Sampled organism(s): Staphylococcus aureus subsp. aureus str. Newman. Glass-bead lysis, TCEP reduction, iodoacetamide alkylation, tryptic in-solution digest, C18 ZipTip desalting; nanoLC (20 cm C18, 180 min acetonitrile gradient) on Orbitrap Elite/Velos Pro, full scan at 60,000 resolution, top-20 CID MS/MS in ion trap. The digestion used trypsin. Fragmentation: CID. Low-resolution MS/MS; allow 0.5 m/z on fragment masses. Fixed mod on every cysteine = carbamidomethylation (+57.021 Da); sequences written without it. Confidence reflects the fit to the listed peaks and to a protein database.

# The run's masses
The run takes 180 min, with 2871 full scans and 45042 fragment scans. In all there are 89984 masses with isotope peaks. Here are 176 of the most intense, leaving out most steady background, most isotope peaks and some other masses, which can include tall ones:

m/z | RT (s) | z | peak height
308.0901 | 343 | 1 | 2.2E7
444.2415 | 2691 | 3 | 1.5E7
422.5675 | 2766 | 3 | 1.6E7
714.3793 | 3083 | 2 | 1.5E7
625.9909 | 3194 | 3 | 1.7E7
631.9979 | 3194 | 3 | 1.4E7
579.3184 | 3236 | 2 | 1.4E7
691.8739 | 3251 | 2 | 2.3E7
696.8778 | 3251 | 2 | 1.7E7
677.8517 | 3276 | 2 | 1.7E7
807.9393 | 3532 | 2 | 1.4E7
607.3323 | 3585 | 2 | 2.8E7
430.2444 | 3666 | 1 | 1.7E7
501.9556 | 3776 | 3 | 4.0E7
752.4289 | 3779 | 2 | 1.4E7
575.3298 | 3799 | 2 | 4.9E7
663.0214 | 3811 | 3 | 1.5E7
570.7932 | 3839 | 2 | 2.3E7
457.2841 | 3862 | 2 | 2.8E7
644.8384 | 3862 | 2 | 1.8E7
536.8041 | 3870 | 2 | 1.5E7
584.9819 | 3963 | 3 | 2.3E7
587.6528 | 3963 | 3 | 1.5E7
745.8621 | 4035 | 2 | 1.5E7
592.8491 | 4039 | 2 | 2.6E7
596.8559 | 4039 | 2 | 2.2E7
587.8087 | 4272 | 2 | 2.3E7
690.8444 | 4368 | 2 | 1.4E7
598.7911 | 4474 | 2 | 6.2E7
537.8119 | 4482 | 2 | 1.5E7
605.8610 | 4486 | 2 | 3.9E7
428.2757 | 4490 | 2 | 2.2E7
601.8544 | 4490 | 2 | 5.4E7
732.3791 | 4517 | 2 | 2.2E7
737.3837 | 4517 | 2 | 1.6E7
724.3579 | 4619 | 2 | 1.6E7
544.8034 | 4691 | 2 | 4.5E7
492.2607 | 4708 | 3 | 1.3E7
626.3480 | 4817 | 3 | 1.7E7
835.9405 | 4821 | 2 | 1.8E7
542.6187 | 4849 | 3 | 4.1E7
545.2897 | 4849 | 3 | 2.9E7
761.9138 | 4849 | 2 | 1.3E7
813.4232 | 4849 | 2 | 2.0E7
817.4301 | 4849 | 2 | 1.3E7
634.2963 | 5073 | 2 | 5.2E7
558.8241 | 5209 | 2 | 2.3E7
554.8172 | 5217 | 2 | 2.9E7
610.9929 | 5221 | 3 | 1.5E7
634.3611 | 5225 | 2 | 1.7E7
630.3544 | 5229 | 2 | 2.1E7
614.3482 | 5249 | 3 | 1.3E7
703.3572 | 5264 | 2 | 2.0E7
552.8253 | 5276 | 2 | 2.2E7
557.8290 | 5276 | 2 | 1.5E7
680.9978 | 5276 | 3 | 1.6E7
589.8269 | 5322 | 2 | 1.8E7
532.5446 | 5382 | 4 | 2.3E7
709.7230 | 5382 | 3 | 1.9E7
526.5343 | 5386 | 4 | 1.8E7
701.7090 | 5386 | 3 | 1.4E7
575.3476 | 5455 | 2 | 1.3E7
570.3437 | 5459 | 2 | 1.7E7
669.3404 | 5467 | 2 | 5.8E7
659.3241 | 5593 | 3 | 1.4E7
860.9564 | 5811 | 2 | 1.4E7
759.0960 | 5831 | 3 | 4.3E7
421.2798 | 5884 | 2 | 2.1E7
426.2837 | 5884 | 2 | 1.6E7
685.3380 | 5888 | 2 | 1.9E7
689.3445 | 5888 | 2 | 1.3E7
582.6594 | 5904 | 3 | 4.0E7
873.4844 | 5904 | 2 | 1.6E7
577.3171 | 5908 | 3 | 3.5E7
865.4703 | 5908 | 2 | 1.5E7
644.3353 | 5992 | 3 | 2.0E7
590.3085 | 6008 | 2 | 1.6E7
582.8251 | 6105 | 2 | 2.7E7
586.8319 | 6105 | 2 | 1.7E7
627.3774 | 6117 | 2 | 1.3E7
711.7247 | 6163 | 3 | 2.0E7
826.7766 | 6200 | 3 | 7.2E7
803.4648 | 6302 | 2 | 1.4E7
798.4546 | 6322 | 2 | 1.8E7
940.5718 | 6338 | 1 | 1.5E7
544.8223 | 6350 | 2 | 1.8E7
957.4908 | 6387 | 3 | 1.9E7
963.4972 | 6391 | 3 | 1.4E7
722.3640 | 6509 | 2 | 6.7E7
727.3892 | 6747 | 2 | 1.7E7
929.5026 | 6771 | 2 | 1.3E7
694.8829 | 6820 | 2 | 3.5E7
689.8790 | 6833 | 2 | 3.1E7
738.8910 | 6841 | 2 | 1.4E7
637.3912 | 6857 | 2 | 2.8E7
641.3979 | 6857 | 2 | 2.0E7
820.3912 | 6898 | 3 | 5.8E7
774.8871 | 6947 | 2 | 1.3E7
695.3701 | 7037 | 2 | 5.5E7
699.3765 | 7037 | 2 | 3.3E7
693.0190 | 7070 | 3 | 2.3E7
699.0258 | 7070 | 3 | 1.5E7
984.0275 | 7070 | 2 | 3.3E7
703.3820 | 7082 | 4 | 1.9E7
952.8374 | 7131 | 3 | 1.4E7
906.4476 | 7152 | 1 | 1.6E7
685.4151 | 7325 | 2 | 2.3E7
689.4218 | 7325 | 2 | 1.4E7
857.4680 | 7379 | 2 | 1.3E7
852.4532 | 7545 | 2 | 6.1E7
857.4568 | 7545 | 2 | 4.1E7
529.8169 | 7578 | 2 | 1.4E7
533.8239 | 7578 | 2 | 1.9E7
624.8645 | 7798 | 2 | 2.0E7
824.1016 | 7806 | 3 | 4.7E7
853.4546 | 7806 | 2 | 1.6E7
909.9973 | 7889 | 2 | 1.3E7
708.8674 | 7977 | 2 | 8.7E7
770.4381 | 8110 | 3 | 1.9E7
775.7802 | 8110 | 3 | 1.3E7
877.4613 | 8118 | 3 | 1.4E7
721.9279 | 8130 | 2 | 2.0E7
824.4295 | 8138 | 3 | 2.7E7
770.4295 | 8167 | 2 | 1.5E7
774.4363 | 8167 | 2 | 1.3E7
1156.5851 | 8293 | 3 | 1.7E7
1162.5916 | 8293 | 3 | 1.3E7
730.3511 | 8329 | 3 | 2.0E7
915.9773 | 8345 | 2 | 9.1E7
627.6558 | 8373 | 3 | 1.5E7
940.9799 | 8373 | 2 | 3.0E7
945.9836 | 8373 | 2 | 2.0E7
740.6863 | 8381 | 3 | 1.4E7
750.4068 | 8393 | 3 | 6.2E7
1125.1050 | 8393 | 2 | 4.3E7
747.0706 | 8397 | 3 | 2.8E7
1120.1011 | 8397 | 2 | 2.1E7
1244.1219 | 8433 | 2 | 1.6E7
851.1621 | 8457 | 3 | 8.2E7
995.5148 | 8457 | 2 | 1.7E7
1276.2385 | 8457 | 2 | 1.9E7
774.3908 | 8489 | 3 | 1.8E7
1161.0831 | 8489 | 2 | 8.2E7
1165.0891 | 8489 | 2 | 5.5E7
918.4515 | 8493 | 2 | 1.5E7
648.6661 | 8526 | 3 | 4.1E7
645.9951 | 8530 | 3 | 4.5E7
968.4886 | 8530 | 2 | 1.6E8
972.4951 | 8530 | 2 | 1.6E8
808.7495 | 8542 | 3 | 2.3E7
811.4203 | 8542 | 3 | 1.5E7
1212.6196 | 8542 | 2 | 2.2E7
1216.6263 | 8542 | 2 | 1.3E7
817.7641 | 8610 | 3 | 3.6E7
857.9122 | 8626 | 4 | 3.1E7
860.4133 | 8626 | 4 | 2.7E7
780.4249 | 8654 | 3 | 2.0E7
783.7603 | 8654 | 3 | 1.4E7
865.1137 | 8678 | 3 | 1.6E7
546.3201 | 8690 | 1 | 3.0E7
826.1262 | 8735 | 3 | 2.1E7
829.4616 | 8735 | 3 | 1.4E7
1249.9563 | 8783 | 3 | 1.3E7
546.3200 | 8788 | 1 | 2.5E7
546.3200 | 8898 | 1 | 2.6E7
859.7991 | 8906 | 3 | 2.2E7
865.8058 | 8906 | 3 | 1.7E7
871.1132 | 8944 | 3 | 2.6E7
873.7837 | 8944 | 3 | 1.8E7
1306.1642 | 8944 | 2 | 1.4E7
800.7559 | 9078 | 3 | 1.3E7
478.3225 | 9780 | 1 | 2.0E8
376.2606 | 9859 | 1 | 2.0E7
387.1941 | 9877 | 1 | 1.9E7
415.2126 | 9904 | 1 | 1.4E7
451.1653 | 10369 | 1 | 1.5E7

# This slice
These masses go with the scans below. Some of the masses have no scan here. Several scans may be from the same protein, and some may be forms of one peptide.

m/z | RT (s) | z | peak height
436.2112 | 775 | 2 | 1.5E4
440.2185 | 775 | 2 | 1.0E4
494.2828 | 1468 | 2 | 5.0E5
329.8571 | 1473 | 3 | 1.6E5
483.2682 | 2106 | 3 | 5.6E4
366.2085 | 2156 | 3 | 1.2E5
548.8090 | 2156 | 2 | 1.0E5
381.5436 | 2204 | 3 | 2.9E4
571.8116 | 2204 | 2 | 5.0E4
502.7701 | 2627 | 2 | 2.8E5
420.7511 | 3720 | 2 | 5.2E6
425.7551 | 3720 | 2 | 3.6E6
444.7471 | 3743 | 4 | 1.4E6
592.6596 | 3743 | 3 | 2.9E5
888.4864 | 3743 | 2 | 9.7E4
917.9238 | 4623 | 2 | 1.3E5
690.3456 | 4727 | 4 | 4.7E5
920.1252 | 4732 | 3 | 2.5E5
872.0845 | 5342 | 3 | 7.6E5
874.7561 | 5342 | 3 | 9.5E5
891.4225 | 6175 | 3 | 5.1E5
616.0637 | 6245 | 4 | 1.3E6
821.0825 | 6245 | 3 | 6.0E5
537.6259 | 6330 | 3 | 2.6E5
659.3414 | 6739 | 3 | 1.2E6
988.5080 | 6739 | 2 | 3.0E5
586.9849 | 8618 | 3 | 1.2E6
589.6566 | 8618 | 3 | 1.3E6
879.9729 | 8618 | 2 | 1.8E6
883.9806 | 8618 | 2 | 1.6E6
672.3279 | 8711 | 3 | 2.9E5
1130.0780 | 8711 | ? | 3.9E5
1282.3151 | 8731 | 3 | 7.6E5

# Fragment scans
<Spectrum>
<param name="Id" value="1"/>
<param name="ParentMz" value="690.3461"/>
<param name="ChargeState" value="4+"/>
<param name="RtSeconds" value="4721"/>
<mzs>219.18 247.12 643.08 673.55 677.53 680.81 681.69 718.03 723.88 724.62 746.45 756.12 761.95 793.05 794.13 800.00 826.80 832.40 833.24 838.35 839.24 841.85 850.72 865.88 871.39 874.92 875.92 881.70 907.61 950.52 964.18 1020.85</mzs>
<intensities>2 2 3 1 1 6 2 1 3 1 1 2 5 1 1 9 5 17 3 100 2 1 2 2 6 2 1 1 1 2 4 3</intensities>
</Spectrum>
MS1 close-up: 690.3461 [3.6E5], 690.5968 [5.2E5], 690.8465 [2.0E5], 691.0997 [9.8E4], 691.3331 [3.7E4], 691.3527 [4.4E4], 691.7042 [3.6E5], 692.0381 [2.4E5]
Best hit: FVDNNEINIDHTGVSDELGGQGVGK(+8.01)K(+8.01)
Match confidence: almost certain
Protein: Acetyltransferase, GNAT family protein (NWMN_2419, A0A0H3KAG0)
What each peak is: 219.18: a_2+, 643.08: y_19+++, 680.81: y_20+++, 723.88: y_21+++, 761.95: y_22+++, 800.00: y_23+++, 832.40: b_7+, 833.24: b_7+ M+1, 838.35: y_24+++, 850.72: y_17++, 871.39: y_25+++, 950.52: b_17++, 964.18: y_19++, 1020.85: y_20++

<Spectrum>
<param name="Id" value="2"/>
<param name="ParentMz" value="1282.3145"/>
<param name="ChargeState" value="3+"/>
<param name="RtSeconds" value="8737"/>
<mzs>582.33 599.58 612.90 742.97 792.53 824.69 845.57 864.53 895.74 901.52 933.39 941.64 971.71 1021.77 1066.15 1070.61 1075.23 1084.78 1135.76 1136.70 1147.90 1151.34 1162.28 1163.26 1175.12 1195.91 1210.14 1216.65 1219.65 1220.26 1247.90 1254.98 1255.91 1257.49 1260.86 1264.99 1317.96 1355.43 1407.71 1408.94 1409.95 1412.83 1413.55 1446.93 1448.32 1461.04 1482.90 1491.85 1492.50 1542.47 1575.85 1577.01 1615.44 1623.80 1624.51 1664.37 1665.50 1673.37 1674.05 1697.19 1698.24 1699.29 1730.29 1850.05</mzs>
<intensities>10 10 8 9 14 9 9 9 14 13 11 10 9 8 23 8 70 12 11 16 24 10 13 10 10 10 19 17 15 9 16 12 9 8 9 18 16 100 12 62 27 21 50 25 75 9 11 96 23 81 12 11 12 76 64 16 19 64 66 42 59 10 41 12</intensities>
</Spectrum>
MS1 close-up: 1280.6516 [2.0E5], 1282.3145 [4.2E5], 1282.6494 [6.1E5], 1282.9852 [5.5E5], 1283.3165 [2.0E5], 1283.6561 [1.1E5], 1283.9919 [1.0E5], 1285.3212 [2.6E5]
Best hit: VIFPDYHVIGISELIPDFDVEETGSTFEENAILK(+8.01)
Match confidence: highly likely
Protein: dITP/XTP pyrophosphatase (NWMN_1064, A0A0H3K7L3)
What each peak is: 792.53: b_14++, 824.69: y_7+, 895.74: y_16++, 971.71: y_8+ or b_8+, 1075.23: y_19++, 1084.78: b_9+, 1135.76: b_20++, 1216.65: y_11+, 1254.98: b_11+, 1255.91: b_11+ M+1, 1264.99: b_22++, 1317.96: y_12+, 1446.93: y_13+, 1575.85: y_14+, 1577.01: y_14+ M+1, 1697.19: b_15+

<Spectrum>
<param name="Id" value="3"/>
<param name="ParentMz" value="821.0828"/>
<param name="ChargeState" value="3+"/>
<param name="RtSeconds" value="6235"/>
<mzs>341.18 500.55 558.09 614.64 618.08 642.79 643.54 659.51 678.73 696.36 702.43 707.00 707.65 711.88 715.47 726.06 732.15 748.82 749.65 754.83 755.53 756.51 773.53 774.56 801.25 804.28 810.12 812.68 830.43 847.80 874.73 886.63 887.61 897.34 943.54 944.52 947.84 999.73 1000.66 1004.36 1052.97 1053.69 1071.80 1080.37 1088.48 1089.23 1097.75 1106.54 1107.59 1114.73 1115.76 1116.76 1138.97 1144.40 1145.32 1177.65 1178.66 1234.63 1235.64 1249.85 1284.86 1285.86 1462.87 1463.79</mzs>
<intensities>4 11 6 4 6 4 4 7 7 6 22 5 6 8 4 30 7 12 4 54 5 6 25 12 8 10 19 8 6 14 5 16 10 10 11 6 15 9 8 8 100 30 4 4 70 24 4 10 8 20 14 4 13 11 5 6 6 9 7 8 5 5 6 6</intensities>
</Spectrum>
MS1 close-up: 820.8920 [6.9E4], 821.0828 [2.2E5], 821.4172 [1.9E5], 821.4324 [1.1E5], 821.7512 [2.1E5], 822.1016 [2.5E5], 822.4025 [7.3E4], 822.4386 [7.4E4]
Best hit: AEERNDDLYAGIDLINNKLER
Match confidence: almost certain
Protein: Ribosome hibernation promotion factor (hpf, Q99VM3)
What each peak is: 500.55: y_8++, 558.09: y_9++, 614.64: y_10++, 618.08: b_11++, 659.51: y_5+, 678.73: y_12++, 715.47: b_6+, 732.15: b_13++, 748.82: y_19-H2O+++ or y_19-NH3+++, 754.83: y_19+++, 755.53: y_6-H2O+, 756.51: y_6-NH3+, 773.53: y_6+, 774.56: y_6+ M+1, 830.43: b_7+, 886.63: y_7+, 887.61: y_7+ M+1, 943.54: b_8+, 944.52: b_8+ M+1, 999.73: y_8+, 1088.48: b_9-H2O+, 1097.75: y_9-NH3+, 1106.54: b_9+, 1107.59: b_9+ M+1, 1114.73: y_9+, 1115.76: y_9+ M+1, 1144.40: b_20++, 1177.65: b_10+, 1234.63: b_11+, 1235.64: b_11+ M+1, 1284.86: y_11+, 1285.86: y_11+ M+1, 1462.87: b_13+, 1463.79: b_13+ M+1

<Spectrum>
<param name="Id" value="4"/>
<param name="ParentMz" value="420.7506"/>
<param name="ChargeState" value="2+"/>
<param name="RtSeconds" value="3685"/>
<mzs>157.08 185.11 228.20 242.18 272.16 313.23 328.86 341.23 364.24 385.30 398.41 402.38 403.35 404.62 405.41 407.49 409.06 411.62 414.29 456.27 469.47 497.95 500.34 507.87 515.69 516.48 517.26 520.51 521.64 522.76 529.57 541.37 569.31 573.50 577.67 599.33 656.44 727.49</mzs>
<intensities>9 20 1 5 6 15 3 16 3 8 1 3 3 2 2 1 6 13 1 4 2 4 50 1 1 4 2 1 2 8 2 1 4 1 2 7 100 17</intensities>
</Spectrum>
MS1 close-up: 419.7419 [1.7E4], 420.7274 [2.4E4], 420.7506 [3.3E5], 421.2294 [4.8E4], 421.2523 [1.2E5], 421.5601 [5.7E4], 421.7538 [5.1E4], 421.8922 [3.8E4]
Best hit: IAGVDIPR
Match confidence: almost certain
Protein: Small ribosomal subunit protein uS13 (rpsM, A6QJ68)
What each peak is: 157.08: a_2+ or y_1-H2O+, 185.11: b_2+, 242.18: b_3+, 272.16: y_2+, 313.23: a_4+, 328.86: y_6++, 341.23: b_4+, 364.24: y_7++, 385.30: y_3+, 411.62: precursor-H2O++, 456.27: b_5+, 500.34: y_4+, 569.31: b_6+, 599.33: y_5+, 656.44: y_6+, 727.49: y_7+

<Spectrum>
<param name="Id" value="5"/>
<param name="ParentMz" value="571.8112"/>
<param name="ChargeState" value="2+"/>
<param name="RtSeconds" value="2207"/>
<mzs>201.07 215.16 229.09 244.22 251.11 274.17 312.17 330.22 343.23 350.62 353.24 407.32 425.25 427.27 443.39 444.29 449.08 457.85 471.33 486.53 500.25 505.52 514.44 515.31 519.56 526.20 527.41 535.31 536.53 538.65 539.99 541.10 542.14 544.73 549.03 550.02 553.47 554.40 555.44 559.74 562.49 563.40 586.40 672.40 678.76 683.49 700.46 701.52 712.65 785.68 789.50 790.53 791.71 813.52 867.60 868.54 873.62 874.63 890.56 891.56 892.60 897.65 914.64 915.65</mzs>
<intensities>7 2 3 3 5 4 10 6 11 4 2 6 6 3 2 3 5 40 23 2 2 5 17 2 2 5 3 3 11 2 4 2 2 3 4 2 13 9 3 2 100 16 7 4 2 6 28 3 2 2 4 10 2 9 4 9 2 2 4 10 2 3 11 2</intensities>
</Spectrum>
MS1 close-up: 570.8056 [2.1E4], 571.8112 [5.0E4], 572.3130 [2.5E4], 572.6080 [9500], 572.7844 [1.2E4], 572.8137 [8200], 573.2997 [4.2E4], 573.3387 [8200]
Best hit: DITINDKPAR
Match confidence: almost certain
Protein: RNA pseudouridylate synthase (NWMN_1742, A0A0H3K905)
What each peak is: 312.17: b_3-H2O+, 330.22: b_3+, 343.23: y_3+, 407.32: y_7++, 425.25: b_4-H2O+, 443.39: b_4+, 457.85: y_8++, 471.33: y_4+, 514.44: y_9++, 562.49: precursor-H2O++, 586.40: y_5+, 672.40: b_6+, 683.49: y_6-NH3+, 700.46: y_6+, 701.52: y_6+ M+1, 813.52: y_7+, 914.64: y_8+, 915.65: y_8+ M+1

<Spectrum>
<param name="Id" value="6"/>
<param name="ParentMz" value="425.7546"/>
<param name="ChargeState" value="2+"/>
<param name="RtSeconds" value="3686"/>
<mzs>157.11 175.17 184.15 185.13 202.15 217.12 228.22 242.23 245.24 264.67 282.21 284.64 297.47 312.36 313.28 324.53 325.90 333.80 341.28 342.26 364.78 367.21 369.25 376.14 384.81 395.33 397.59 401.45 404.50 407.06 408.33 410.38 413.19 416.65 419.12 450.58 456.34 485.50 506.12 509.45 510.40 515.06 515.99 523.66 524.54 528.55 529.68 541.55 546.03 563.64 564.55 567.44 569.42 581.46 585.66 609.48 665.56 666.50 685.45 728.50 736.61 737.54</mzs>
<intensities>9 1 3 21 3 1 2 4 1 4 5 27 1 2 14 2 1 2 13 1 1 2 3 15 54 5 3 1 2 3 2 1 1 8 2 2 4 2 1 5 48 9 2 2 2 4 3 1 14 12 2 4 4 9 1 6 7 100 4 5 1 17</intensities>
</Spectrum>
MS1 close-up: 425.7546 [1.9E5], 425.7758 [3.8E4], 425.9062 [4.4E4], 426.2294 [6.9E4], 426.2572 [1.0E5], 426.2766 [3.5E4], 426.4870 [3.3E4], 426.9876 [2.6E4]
Against scan 4, this peptide measures about 10.01 Da heavier. Recurring here: that scan's b_3+, b_4+, b_5+ and b_6+. Shifted by that mass: scan 4's y_2+ to 282.21, y_3+ to 395.33, y_4+ to 510.40, y_5+ to 609.48, y_6+ to 666.50.
Best hit: IAGVDIPR(+10.01)
Match confidence: almost certain
Protein: Small ribosomal subunit protein uS13 (rpsM, A6QJ68)
What each peak is: 157.11: a_2+, 185.13: y_1+ or b_2+, 242.23: b_3+, 282.21: y_2+, 313.28: a_4+, 341.28: b_4+, 369.25: y_7++, 395.33: y_3+, 416.65: precursor-H2O++, 456.34: b_5+, 510.40: y_4+, 569.42: b_6+, 609.48: y_5+, 666.50: y_6+, 737.54: y_7+

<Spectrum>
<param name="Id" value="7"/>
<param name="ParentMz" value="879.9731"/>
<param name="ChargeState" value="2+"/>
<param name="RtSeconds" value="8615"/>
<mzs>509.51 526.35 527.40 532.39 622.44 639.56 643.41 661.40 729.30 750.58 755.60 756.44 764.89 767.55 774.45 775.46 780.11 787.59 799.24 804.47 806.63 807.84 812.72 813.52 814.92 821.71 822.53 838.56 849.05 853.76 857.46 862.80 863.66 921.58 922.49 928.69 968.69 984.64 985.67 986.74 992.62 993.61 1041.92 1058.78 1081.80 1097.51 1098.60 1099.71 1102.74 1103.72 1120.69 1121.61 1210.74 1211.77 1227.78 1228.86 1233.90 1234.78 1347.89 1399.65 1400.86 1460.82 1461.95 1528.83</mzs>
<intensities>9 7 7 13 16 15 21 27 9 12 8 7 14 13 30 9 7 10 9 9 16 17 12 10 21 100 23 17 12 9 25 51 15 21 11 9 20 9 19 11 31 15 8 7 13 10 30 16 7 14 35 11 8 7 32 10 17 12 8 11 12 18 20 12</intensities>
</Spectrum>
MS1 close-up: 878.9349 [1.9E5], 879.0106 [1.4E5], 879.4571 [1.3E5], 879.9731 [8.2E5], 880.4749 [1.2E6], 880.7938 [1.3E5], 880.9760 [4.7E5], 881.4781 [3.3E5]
Best hit: NAINLLQAFLEGDKNV
Match confidence: almost certain
Protein: dITP/XTP pyrophosphatase (NWMN_1064, A0A0H3K7L3)
What each peak is: 526.35: b_5+, 532.39: y_5+, 622.44: b_6-NH3+, 639.56: b_6+, 643.41: y_6-H2O+, 661.40: y_6+, 750.58: b_7-NH3+, 767.55: b_7+, 774.45: y_7+, 775.46: y_7+ M+1, 787.59: y_14++, 821.71: b_15++, 838.56: b_8+, 921.58: y_8+, 922.49: y_8+ M+1, 968.69: b_9-NH3+, 985.67: b_9+, 986.74: b_9+ M+1, 992.62: y_9+, 993.61: y_9+ M+1, 1081.80: b_10-NH3+, 1098.60: b_10+, 1099.71: b_10+ M+1, 1102.74: y_10-H2O+, 1120.69: y_10+, 1121.61: y_10+ M+1, 1210.74: b_11-NH3+, 1211.77: b_11-NH3+ M+1, 1227.78: b_11+, 1228.86: b_11+ M+1, 1460.82: y_13+, 1461.95: y_13+ M+1

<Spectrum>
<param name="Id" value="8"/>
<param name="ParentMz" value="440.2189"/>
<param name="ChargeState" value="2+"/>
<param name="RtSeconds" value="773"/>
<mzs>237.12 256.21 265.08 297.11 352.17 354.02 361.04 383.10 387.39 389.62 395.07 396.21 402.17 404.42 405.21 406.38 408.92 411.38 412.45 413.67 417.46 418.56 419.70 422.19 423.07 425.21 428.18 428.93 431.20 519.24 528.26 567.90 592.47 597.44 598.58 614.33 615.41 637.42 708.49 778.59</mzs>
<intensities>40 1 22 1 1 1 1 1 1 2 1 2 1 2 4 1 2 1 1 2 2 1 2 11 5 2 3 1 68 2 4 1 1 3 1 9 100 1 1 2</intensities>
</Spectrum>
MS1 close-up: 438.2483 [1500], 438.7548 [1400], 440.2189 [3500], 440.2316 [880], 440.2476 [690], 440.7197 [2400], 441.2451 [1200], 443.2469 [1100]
Best hit: TYSNSATK(+8.01)
Match confidence: highly likely
Protein: Ribosome hibernation promotion factor (hpf, Q99VM3)
What each peak is: 237.12: a_2+, 265.08: b_2+, 389.62: y_7++, 396.21: y_4-H2O+, 431.20: precursor-H2O++, 528.26: y_5+, 597.44: y_6-H2O+, 598.58: y_6-H2O+ M+1, 615.41: y_6+

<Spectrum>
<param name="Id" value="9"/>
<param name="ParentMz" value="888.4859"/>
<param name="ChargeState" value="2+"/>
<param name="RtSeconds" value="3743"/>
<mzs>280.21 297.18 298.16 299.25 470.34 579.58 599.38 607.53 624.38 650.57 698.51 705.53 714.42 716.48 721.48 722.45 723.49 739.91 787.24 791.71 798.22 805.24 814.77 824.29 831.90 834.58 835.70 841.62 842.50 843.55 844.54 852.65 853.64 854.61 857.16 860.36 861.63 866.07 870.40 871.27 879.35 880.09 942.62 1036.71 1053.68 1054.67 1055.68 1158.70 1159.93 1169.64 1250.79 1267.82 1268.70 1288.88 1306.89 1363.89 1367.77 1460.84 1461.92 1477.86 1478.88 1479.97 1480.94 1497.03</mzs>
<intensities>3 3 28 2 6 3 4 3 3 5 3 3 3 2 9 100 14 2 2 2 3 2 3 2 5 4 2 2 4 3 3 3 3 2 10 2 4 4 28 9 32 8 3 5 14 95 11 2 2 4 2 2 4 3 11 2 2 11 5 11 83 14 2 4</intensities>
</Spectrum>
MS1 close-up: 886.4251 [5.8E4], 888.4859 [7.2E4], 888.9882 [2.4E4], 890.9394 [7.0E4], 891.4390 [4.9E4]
Best hit: IR(+10.01)EVVDGYK(+8.01)VEGDLR(+10.01)
Match confidence: almost certain
Protein: Small ribosomal subunit protein uS13 (rpsM, A6QJ68)
What each peak is: 298.16: y_2+, 470.34: y_4+, 579.58: a_5+, 599.38: y_5+, 607.53: b_5+, 698.51: y_6+, 705.53: b_6-NH3+, 722.45: b_6+, 723.49: b_6+ M+1, 834.58: y_7+, 835.70: y_7+ M+1, 879.35: precursor-H2O++, 942.62: b_8+, 1036.71: y_9-H2O+, 1054.67: y_9+, 1055.68: y_9+ M+1, 1169.64: y_10+, 1250.79: y_11-H2O+, 1268.70: y_11+, 1288.88: b_11-H2O+, 1306.89: b_11+, 1363.89: b_12+, 1367.77: y_12+, 1460.84: b_13-H2O+, 1478.88: b_13+, 1479.97: b_13+ M+1

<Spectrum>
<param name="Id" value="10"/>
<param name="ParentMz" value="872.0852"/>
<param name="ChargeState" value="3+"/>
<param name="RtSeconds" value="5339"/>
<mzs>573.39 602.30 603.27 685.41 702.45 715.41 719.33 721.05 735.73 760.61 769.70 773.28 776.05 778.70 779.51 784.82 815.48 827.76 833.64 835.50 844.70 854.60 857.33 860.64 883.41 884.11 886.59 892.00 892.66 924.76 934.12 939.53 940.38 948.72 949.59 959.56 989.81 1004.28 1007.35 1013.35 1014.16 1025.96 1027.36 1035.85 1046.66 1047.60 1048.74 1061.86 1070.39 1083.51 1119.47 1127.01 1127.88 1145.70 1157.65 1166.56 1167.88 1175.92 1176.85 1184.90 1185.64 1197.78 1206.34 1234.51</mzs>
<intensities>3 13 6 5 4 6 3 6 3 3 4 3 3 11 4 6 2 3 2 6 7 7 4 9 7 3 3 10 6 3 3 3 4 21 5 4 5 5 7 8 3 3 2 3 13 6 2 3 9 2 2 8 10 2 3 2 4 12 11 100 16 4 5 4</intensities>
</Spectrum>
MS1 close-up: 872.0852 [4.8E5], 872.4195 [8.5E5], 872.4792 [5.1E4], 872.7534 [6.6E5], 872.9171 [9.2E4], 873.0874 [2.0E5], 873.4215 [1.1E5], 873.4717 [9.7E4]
Compared with scan 1, this peptide measures about 144.12 Da lighter. Shifted by that mass, divided by the ion's charge: scan 1's y_17++ to 778.70 (y_16++ here), y_19++ to 892.00 (y_18++ here), y_20++ to 948.72 (y_19++ here).
Best hit: FVDNNEINIDHTGVSDELGGQGVGK
Match confidence: almost certain
Protein: Acetyltransferase, GNAT family protein (NWMN_2419, A0A0H3KAG0)
What each peak is: 602.30: y_7+, 603.27: y_7+ M+1, 715.41: y_8+, 719.33: b_6+, 778.70: y_16++, 892.00: y_18++, 948.72: y_19++, 959.56: y_10+, 1046.66: y_11+, 1047.60: y_11+ M+1, 1070.39: y_21++, 1127.01: y_22++, 1145.70: y_12+, 1175.92: y_23-H2O++ or y_23-NH3++, 1184.90: y_23++, 1185.64: y_13-NH3+

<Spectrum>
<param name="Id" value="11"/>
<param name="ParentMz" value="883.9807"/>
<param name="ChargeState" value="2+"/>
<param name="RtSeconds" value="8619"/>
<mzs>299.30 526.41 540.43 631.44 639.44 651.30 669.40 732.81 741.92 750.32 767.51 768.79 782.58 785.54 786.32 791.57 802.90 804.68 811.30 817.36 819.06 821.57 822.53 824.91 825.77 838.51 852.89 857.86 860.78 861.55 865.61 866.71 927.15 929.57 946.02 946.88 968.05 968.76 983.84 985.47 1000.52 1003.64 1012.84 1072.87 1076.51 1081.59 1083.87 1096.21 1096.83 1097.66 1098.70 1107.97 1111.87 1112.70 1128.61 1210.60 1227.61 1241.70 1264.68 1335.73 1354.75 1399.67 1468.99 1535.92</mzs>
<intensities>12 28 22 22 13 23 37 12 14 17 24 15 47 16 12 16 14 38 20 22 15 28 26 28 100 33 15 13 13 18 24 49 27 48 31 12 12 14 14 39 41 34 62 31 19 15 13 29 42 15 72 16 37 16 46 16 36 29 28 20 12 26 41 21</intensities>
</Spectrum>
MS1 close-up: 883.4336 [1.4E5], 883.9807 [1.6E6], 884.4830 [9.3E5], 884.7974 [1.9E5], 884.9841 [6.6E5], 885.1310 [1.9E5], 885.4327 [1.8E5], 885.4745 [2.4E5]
Against scan 7, this peptide measures about 8.02 Da heavier. The peaks in common include scan 7's b_5+, b_6+, b_7+, b_8+, b_9+, b_10+ and b_11+. Shifted by that mass, divided by the ion's charge: scan 7's b_15++ to 825.77, y_5+ to 540.43, y_6+ to 669.40, y_7+ to 782.58, y_8+ to 929.57.
Best hit: NAINLLQAFLEGDK(+8.01)NV
Match confidence: almost certain
Protein: dITP/XTP pyrophosphatase (NWMN_1064, A0A0H3K7L3)
What each peak is: 299.30: b_3+, 526.41: b_5+, 540.43: y_5+, 639.44: b_6+, 651.30: y_6-H2O+, 669.40: y_6+, 767.51: b_7+, 782.58: y_7+, 791.57: y_14++, 821.57: b_8-NH3+, 825.77: b_15++, 838.51: b_8+, 929.57: y_8+, 985.47: b_9+, 1000.52: y_9+, 1081.59: b_10-NH3+, 1098.70: b_10+, 1128.61: y_10+, 1210.60: b_11-NH3+, 1227.61: b_11+, 1241.70: y_11+, 1354.75: y_12+, 1399.67: b_13+, 1468.99: y_13+, 1535.92: b_14+

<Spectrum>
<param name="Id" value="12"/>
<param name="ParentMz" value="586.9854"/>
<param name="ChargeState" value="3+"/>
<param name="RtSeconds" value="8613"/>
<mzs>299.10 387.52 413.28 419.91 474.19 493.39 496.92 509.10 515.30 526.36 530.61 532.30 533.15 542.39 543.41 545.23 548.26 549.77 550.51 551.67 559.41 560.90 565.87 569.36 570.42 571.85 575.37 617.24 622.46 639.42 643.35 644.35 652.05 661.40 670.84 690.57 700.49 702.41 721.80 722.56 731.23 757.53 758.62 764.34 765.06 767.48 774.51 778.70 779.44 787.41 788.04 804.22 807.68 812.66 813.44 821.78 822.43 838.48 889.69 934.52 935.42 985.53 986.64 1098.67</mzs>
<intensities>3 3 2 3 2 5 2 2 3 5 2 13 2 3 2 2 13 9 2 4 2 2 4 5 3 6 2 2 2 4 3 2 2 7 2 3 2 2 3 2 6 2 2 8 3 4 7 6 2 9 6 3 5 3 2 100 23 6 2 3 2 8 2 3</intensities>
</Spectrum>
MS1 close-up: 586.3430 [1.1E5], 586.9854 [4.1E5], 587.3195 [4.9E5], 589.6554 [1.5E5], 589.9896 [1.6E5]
Same neutral mass as scan 7, in a different charge state and at about the same time. Shared peaks include that scan's b_8+, b_9+, b_10+, b_15++, y_5+, y_6+, y_7+ and y_14++.
Best hit: NAINLLQAFLEGDKNV
Match confidence: almost certain
Protein: dITP/XTP pyrophosphatase (NWMN_1064, A0A0H3K7L3)
What each peak is: 413.28: b_4+, 419.91: b_8++, 493.39: b_9++, 515.30: y_5-NH3+, 526.36: b_5+, 532.30: y_5+, 533.15: y_5+ M+1, 549.77: b_10++, 639.42: b_6+, 661.40: y_6+, 767.48: b_7+, 774.51: y_7+, 787.41: y_14++, 821.78: b_15++, 838.48: b_8+, 985.53: b_9+, 986.64: b_9+ M+1, 1098.67: b_10+

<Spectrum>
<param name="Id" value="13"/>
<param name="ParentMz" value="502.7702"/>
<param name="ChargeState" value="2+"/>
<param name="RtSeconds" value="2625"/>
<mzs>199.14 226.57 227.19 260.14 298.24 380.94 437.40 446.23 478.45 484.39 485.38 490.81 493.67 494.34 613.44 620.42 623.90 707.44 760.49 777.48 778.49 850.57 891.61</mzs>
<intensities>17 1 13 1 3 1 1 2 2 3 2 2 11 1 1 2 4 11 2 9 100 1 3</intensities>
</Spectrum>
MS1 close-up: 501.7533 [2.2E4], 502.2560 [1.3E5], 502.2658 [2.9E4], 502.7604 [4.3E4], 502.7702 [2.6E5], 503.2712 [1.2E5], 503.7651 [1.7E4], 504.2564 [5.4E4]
Best hit: IIASCSFAK(+8.01)
Match confidence: almost certain
Protein: Acetyltransferase, GNAT family protein (NWMN_2419, A0A0H3KAG0)
What each peak is: 199.14: a_2+, 227.19: b_2+, 298.24: b_3+, 493.67: precursor-H2O++, 620.42: y_5+, 707.44: y_6+, 760.49: y_7-H2O+, 778.49: y_7+, 850.57: b_8+, 891.61: y_8+

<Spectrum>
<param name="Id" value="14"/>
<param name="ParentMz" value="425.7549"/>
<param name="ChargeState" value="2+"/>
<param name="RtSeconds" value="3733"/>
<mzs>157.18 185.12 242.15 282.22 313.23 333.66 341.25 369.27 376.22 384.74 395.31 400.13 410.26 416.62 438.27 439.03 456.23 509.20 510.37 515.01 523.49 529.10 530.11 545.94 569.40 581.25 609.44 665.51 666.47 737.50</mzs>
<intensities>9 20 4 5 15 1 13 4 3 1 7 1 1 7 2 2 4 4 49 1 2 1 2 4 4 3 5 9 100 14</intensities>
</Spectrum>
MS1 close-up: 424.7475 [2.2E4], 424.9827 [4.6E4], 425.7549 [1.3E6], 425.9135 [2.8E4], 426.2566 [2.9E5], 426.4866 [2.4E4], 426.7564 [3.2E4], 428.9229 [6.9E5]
Same precursor as scan 6. Recurring here: scan 6's b_6+, y_2+, y_3+, y_4+, y_5+, y_6+, y_7+ and y_7++.
Best hit: IAGVDIPR(+10.01)
Match confidence: almost certain
Protein: Small ribosomal subunit protein uS13 (rpsM, A6QJ68)
What each peak is: 157.18: a_2+, 185.12: y_1+ or b_2+, 242.15: b_3+, 282.22: y_2+, 313.23: a_4+, 341.25: b_4+, 369.27: y_7++, 395.31: y_3+, 438.27: b_5-H2O+, 456.23: b_5+, 510.37: y_4+, 569.40: b_6+, 609.44: y_5+, 666.47: y_6+, 737.50: y_7+

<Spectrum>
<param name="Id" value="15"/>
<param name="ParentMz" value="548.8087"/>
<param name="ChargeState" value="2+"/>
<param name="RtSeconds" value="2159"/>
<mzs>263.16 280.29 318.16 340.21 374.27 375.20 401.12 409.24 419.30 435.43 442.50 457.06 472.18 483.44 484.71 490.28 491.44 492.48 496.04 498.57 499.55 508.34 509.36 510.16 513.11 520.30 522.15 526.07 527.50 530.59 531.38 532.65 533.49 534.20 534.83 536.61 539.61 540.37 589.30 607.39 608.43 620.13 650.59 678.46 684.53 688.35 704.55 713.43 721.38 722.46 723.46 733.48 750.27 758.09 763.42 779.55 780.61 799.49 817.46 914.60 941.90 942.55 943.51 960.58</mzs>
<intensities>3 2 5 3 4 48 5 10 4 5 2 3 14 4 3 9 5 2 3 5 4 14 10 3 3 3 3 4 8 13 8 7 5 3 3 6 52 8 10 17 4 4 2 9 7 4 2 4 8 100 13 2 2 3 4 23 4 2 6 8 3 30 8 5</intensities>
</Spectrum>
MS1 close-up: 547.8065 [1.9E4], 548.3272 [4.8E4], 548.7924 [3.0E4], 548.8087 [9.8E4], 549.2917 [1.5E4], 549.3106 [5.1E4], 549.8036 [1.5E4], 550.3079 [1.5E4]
Relative to scan 9, the neutral mass is about 679.35 Da lighter. The peaks in common include scan 9's b_5+, b_6+ and b_8+. Shifted by that mass: that scan's y_9+ to 375.20 (y_3+ here), y_10+ to 490.28 (y_4+ here), y_11+ to 589.30 (y_5+ here), y_12+ to 688.35 (y_6+ here).
Best hit: IR(+10.01)EVVDGYK(+8.01)
Match confidence: almost certain
Protein: Small ribosomal subunit protein uS13 (rpsM, A6QJ68)
What each peak is: 263.16: b_2-NH3+, 280.29: b_2+, 318.16: y_2+, 375.20: y_3+, 409.24: b_3+, 472.18: y_4-H2O+ or b_8++, 490.28: y_4+, 508.34: b_4+, 539.61: precursor-H2O++, 589.30: y_5+, 607.39: b_5+, 608.43: b_5+ M+1, 688.35: y_6+, 722.46: b_6+, 723.46: b_6+ M+1, 779.55: b_7+, 780.61: b_7+ M+1, 799.49: y_7-H2O+, 817.46: y_7+, 942.55: b_8+, 943.51: b_8+ M+1

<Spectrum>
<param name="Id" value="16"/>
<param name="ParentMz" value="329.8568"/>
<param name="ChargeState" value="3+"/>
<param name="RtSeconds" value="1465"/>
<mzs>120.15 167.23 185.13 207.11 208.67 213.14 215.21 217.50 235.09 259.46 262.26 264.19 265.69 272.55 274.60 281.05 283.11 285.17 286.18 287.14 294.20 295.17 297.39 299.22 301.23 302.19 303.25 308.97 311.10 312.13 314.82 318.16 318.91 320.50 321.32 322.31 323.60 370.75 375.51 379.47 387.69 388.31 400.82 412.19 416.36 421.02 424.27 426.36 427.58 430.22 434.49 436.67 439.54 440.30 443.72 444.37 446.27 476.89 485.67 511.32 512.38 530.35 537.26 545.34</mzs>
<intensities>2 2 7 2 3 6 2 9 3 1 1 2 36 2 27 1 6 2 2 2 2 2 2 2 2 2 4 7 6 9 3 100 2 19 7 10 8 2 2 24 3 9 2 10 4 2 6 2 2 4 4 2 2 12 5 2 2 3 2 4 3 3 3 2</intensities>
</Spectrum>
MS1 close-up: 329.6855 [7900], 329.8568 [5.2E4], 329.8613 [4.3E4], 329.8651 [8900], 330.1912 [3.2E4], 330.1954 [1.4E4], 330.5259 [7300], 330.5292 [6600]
Best hit: ETNLNIKR
Match confidence: almost certain
Protein: Small ribosomal subunit protein uS13 (rpsM, A6QJ68)
What each peak is: 213.14: b_2-H2O+, 265.69: y_4++, 303.25: y_2+, 322.31: y_5++, 379.47: y_6++, 416.36: y_3+, 440.30: b_4-H2O+, 530.35: y_4+

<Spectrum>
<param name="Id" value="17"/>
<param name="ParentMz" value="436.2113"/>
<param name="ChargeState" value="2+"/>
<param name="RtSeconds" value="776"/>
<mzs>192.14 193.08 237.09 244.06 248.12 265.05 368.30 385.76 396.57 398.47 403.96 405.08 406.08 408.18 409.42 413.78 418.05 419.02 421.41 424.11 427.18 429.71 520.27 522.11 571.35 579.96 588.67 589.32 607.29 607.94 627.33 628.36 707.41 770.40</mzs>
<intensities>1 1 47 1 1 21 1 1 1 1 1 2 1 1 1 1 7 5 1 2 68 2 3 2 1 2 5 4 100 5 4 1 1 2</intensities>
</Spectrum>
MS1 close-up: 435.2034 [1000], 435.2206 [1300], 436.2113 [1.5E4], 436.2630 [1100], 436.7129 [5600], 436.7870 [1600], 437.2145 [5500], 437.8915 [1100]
Compared with scan 8, the neutral mass is about 8.02 Da lighter. Recurring here: that scan's b_2+. Moved by the same mass: that scan's y_5+ to 520.27, y_6+ to 607.29.
Best hit: TYSNSATK
Match confidence: almost certain
Protein: Ribosome hibernation promotion factor (hpf, Q99VM3)
What each peak is: 237.09: a_2+, 265.05: b_2+, 427.18: precursor-H2O++, 520.27: y_5+, 589.32: y_6-H2O+, 607.29: y_6+, 770.40: y_7+

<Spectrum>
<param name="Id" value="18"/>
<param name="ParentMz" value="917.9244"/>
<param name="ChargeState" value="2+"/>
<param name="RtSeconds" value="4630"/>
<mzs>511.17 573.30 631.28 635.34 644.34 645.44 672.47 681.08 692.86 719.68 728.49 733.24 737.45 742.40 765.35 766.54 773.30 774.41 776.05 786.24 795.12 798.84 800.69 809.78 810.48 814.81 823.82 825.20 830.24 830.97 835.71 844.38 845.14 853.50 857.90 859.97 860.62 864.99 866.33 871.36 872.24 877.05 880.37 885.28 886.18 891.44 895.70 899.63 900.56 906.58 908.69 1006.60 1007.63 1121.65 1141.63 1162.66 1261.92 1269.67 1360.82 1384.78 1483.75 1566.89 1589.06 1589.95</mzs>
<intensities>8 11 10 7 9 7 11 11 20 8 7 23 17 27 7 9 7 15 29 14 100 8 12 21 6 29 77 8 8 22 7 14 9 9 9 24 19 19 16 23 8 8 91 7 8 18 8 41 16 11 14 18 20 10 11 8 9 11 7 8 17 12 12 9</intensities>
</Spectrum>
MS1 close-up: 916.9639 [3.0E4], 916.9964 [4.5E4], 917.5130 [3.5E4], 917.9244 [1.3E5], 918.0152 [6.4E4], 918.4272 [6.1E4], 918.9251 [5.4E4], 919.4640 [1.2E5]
Best hit: HMLEK(+8.01)EDSYQDVYLG
Match confidence: almost certain
Protein: Acetyltransferase, GNAT family protein (NWMN_2419, A0A0H3KAG0)
What each peak is: 511.17: b_4+, 635.34: b_10++, 823.82: b_13++, 880.37: b_14++, 891.44: b_7+, 1141.63: b_9+, 1269.67: b_10+, 1384.78: b_11+, 1483.75: b_12+, 1566.89: y_13+

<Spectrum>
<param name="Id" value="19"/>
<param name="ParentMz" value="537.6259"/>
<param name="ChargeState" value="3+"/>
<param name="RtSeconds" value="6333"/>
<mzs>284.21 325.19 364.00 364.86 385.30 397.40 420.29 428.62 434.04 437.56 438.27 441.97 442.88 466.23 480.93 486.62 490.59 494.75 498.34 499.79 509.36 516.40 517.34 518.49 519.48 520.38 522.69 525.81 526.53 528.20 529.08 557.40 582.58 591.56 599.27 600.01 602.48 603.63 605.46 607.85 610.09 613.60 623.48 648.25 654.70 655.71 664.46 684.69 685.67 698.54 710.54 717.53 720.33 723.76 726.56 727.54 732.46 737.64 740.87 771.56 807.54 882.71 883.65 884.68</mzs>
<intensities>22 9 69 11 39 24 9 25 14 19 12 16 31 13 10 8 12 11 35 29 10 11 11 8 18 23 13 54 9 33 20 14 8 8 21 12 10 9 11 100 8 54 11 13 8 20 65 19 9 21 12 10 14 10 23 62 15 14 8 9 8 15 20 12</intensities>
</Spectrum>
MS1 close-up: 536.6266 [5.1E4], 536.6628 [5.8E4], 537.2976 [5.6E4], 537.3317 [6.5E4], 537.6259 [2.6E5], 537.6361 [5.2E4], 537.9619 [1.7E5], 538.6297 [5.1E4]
Best hit: FK(+8.01)IPENFNDLSLR(+10.01)
Match confidence: almost certain
Protein: RNA pseudouridylate synthase (NWMN_1742, A0A0H3K905)
What each peak is: 284.21: b_2+, 364.00: y_6++, 385.30: y_3+, 397.40: b_3+, 442.88: b_7++, 494.75: y_8++, 498.34: y_4+, 499.79: b_8++, 557.40: b_9++, 607.85: y_10++, 613.60: y_5+, 623.48: b_5+, 664.46: y_11++, 727.54: y_6+, 732.46: y_12++, 737.64: b_6+

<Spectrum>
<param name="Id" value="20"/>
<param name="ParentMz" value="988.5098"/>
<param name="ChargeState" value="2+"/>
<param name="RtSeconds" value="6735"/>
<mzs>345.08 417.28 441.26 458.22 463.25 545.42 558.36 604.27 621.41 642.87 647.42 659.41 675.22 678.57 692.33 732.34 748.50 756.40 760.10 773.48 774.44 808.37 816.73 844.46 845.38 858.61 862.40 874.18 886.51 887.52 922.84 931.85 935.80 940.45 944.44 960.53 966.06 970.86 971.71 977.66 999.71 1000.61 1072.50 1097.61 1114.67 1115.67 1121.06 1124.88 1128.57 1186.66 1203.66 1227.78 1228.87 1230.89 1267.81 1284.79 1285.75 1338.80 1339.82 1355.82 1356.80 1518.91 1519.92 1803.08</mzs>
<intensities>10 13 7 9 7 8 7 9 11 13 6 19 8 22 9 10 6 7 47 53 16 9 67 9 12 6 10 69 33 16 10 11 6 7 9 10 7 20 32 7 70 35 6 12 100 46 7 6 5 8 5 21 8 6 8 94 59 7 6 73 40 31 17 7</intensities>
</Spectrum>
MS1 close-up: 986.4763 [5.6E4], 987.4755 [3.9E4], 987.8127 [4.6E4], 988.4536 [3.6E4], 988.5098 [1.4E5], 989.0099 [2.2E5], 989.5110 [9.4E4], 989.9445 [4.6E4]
Compared with scan 3, the neutral mass is about 485.22 Da lighter. The peaks in common include that scan's y_5+, y_6+, y_7+, y_8+, y_9+, y_11+ and y_12++. Shifted by that mass: scan 3's b_7+ to 345.08 (b_3+ here), b_8+ to 458.22 (b_4+ here), b_9+ to 621.41 (b_5+ here), b_10+ to 692.33 (b_6+ here), b_13+ to 977.66 (b_9+ here).
Best hit: NDDLYAGIDLINNKLER
Match confidence: almost certain
Protein: Ribosome hibernation promotion factor (hpf, Q99VM3)
What each peak is: 345.08: b_3+, 417.28: y_3+, 441.26: b_4-NH3+, 458.22: b_4+, 545.42: y_4+, 604.27: b_5-NH3+, 621.41: b_5+, 642.87: y_11++, 659.41: y_5+, 675.22: b_6-NH3+, 678.57: y_12++, 692.33: b_6+, 732.34: b_7-NH3+, 756.40: y_6-NH3+, 760.10: y_13++, 773.48: y_6+, 774.44: y_6+ M+1, 816.73: y_14++, 844.46: b_8-H2O+, 845.38: b_8-NH3+, 862.40: b_8+, 874.18: y_15++, 886.51: y_7+, 887.52: y_7+ M+1, 931.85: y_16++, 960.53: b_9-NH3+, 977.66: b_9+, 999.71: y_8+, 1000.61: y_8+ M+1, 1072.50: b_10-H2O+, 1097.61: y_9-NH3+, 1114.67: y_9+, 1115.67: y_9+ M+1, 1186.66: b_11-NH3+, 1203.66: b_11+, 1227.78: y_10+, 1228.87: y_10+ M+1, 1267.81: y_11-NH3+, 1284.79: y_11+, 1285.75: y_11+ M+1, 1338.80: y_12-NH3+, 1339.82: y_12-NH3+ M+1, 1355.82: y_12+, 1356.80: y_12+ M+1, 1518.91: y_13+, 1519.92: y_13+ M+1

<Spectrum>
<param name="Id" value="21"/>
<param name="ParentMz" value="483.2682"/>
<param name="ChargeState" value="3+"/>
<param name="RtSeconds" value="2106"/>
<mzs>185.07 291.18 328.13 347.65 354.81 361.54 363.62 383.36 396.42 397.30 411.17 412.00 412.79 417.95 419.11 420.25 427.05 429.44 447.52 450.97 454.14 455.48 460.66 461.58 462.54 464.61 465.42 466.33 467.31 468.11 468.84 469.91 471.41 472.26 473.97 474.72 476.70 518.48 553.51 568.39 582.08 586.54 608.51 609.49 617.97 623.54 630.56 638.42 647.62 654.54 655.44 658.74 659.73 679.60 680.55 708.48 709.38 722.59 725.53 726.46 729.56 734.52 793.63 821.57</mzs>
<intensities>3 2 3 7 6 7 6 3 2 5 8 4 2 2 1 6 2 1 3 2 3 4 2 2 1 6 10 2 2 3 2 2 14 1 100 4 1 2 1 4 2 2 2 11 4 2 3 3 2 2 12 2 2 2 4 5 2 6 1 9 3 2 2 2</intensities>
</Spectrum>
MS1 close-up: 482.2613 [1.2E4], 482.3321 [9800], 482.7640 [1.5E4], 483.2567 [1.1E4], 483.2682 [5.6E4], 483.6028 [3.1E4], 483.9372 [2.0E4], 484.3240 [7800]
Best hit: MK(+8.01)EIVIASNNQGK(+8.01)
Match confidence: almost certain
Protein: dITP/XTP pyrophosphatase (NWMN_1064, A0A0H3K7L3)
What each peak is: 411.17: y_8-H2O++, 420.25: y_8++, 568.39: y_5+, 609.49: b_5+, 655.44: y_6+, 708.48: y_7-H2O+, 709.38: y_7-H2O+ M+1, 722.59: b_6+, 726.46: y_7+

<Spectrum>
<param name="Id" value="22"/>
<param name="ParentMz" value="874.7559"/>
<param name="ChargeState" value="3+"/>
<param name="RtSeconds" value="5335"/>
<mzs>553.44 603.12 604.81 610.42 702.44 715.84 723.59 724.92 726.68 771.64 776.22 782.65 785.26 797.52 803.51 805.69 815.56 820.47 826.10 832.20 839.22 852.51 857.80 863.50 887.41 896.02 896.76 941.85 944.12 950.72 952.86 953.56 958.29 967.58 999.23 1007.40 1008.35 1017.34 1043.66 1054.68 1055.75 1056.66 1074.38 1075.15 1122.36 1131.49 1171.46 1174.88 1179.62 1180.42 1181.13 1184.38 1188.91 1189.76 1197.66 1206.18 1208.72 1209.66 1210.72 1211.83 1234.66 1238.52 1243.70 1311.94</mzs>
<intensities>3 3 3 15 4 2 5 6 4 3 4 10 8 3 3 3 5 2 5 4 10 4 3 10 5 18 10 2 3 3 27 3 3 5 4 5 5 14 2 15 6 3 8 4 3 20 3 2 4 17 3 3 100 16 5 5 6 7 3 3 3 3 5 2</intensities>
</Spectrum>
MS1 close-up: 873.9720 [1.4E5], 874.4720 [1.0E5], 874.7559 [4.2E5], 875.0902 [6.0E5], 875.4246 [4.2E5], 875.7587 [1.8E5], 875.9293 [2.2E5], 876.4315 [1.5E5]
Compared with scan 10, the neutral mass is about 8.01 Da heavier. Shifted by that mass, divided by the ion's charge: that scan's y_7+ to 610.42, y_8+ to 723.59, y_10+ to 967.58, y_11+ to 1054.68, y_16++ to 782.65.
Best hit: FVDNNEINIDHTGVSDELGGQGVGK(+8.01)
Match confidence: almost certain
Protein: Acetyltransferase, GNAT family protein (NWMN_2419, A0A0H3KAG0)
What each peak is: 553.44: y_6+, 610.42: y_7+, 723.59: y_8+, 724.92: y_15++, 782.65: y_16++, 839.22: y_17++, 852.51: y_9+, 896.02: y_18++, 952.86: y_19++, 967.58: y_10+, 1017.34: y_20++, 1054.68: y_11+, 1055.75: y_11+ M+1, 1074.38: y_21++, 1131.49: y_22++, 1188.91: y_23++, 1206.18: b_23++

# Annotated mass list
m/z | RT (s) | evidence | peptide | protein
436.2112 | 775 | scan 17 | TYSNSATK | hpf
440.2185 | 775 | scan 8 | TYSNSATK(+8.01) | hpf
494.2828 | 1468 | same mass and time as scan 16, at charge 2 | ETNLNIKR | rpsM
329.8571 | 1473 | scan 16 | ETNLNIKR | rpsM
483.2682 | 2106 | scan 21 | MK(+8.01)EIVIASNNQGK(+8.01) | dITP/XTP pyrophosphatase (A0A0H3K7L3)
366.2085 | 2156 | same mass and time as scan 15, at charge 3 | IR(+10.01)EVVDGYK(+8.01) | rpsM
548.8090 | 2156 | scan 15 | IR(+10.01)EVVDGYK(+8.01) | rpsM
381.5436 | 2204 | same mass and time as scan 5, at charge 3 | DITINDKPAR | RNA pseudouridylate synthase (A0A0H3K905)
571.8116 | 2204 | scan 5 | DITINDKPAR | RNA pseudouridylate synthase (A0A0H3K905)
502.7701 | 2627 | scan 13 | IIASCSFAK(+8.01) | Acetyltransferase, GNAT family protein (A0A0H3KAG0)
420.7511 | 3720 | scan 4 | IAGVDIPR | rpsM
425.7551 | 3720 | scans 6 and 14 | IAGVDIPR(+10.01) | rpsM
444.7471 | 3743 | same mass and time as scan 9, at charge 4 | IR(+10.01)EVVDGYK(+8.01)VEGDLR(+10.01) | rpsM
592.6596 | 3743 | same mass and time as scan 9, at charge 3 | IR(+10.01)EVVDGYK(+8.01)VEGDLR(+10.01) | rpsM
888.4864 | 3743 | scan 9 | IR(+10.01)EVVDGYK(+8.01)VEGDLR(+10.01) | rpsM
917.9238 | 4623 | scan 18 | HMLEK(+8.01)EDSYQDVYLG | Acetyltransferase, GNAT family protein (A0A0H3KAG0)
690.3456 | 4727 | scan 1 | FVDNNEINIDHTGVSDELGGQGVGK(+8.01)K(+8.01) | Acetyltransferase, GNAT family protein (A0A0H3KAG0)
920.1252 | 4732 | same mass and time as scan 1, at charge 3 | FVDNNEINIDHTGVSDELGGQGVGK(+8.01)K(+8.01) | Acetyltransferase, GNAT family protein (A0A0H3KAG0)
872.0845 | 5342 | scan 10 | FVDNNEINIDHTGVSDELGGQGVGK | Acetyltransferase, GNAT family protein (A0A0H3KAG0)
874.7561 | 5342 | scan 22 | FVDNNEINIDHTGVSDELGGQGVGK(+8.01) | Acetyltransferase, GNAT family protein (A0A0H3KAG0)
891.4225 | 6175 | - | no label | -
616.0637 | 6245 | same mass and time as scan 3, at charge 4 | AEERNDDLYAGIDLINNKLER | hpf
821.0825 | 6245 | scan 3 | AEERNDDLYAGIDLINNKLER | hpf
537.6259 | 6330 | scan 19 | FK(+8.01)IPENFNDLSLR(+10.01) | RNA pseudouridylate synthase (A0A0H3K905)
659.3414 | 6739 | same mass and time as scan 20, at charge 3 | NDDLYAGIDLINNKLER | hpf
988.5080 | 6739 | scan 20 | NDDLYAGIDLINNKLER | hpf
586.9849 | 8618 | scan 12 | NAINLLQAFLEGDKNV | dITP/XTP pyrophosphatase (A0A0H3K7L3)
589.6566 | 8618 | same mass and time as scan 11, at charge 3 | NAINLLQAFLEGDK(+8.01)NV | dITP/XTP pyrophosphatase (A0A0H3K7L3)
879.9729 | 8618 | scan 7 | NAINLLQAFLEGDKNV | dITP/XTP pyrophosphatase (A0A0H3K7L3)
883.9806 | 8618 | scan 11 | NAINLLQAFLEGDK(+8.01)NV | dITP/XTP pyrophosphatase (A0A0H3K7L3)
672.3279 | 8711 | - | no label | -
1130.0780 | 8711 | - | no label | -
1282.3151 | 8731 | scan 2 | VIFPDYHVIGISELIPDFDVEETGSTFEENAILK(+8.01) | dITP/XTP pyrophosphatase (A0A0H3K7L3)

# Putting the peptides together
- Scans 1, 10, 13, 18 and 22: 4 peptides of Acetyltransferase, GNAT family protein (NWMN_2419, A0A0H3KAG0). These scans cover residues 33-58 and 74-97 of its 97 residues.
- Scans 2, 7, 11, 12 and 21: 3 peptides of dITP/XTP pyrophosphatase (NWMN_1064, A0A0H3K7L3). These scans cover residues 1-13, 19-52 and 180-195 of its 195 residues.
- Scans 3, 8, 17 and 20: 3 peptides of Ribosome hibernation promotion factor (hpf, Q99VM3). These scans cover residues 46-53 and 67-87 of its 190 residues.
- Scans 4, 6, 9, 14, 15 and 16: 4 peptides of Small ribosomal subunit protein uS13 (rpsM, A6QJ68). These scans cover residues 4-11, 56-70 and 72-79 of its 121 residues.
- Scans 5 and 19: 2 peptides of RNA pseudouridylate synthase (NWMN_1742, A0A0H3K905). These scans cover residues 3-15 and 36-45 of its 273 residues.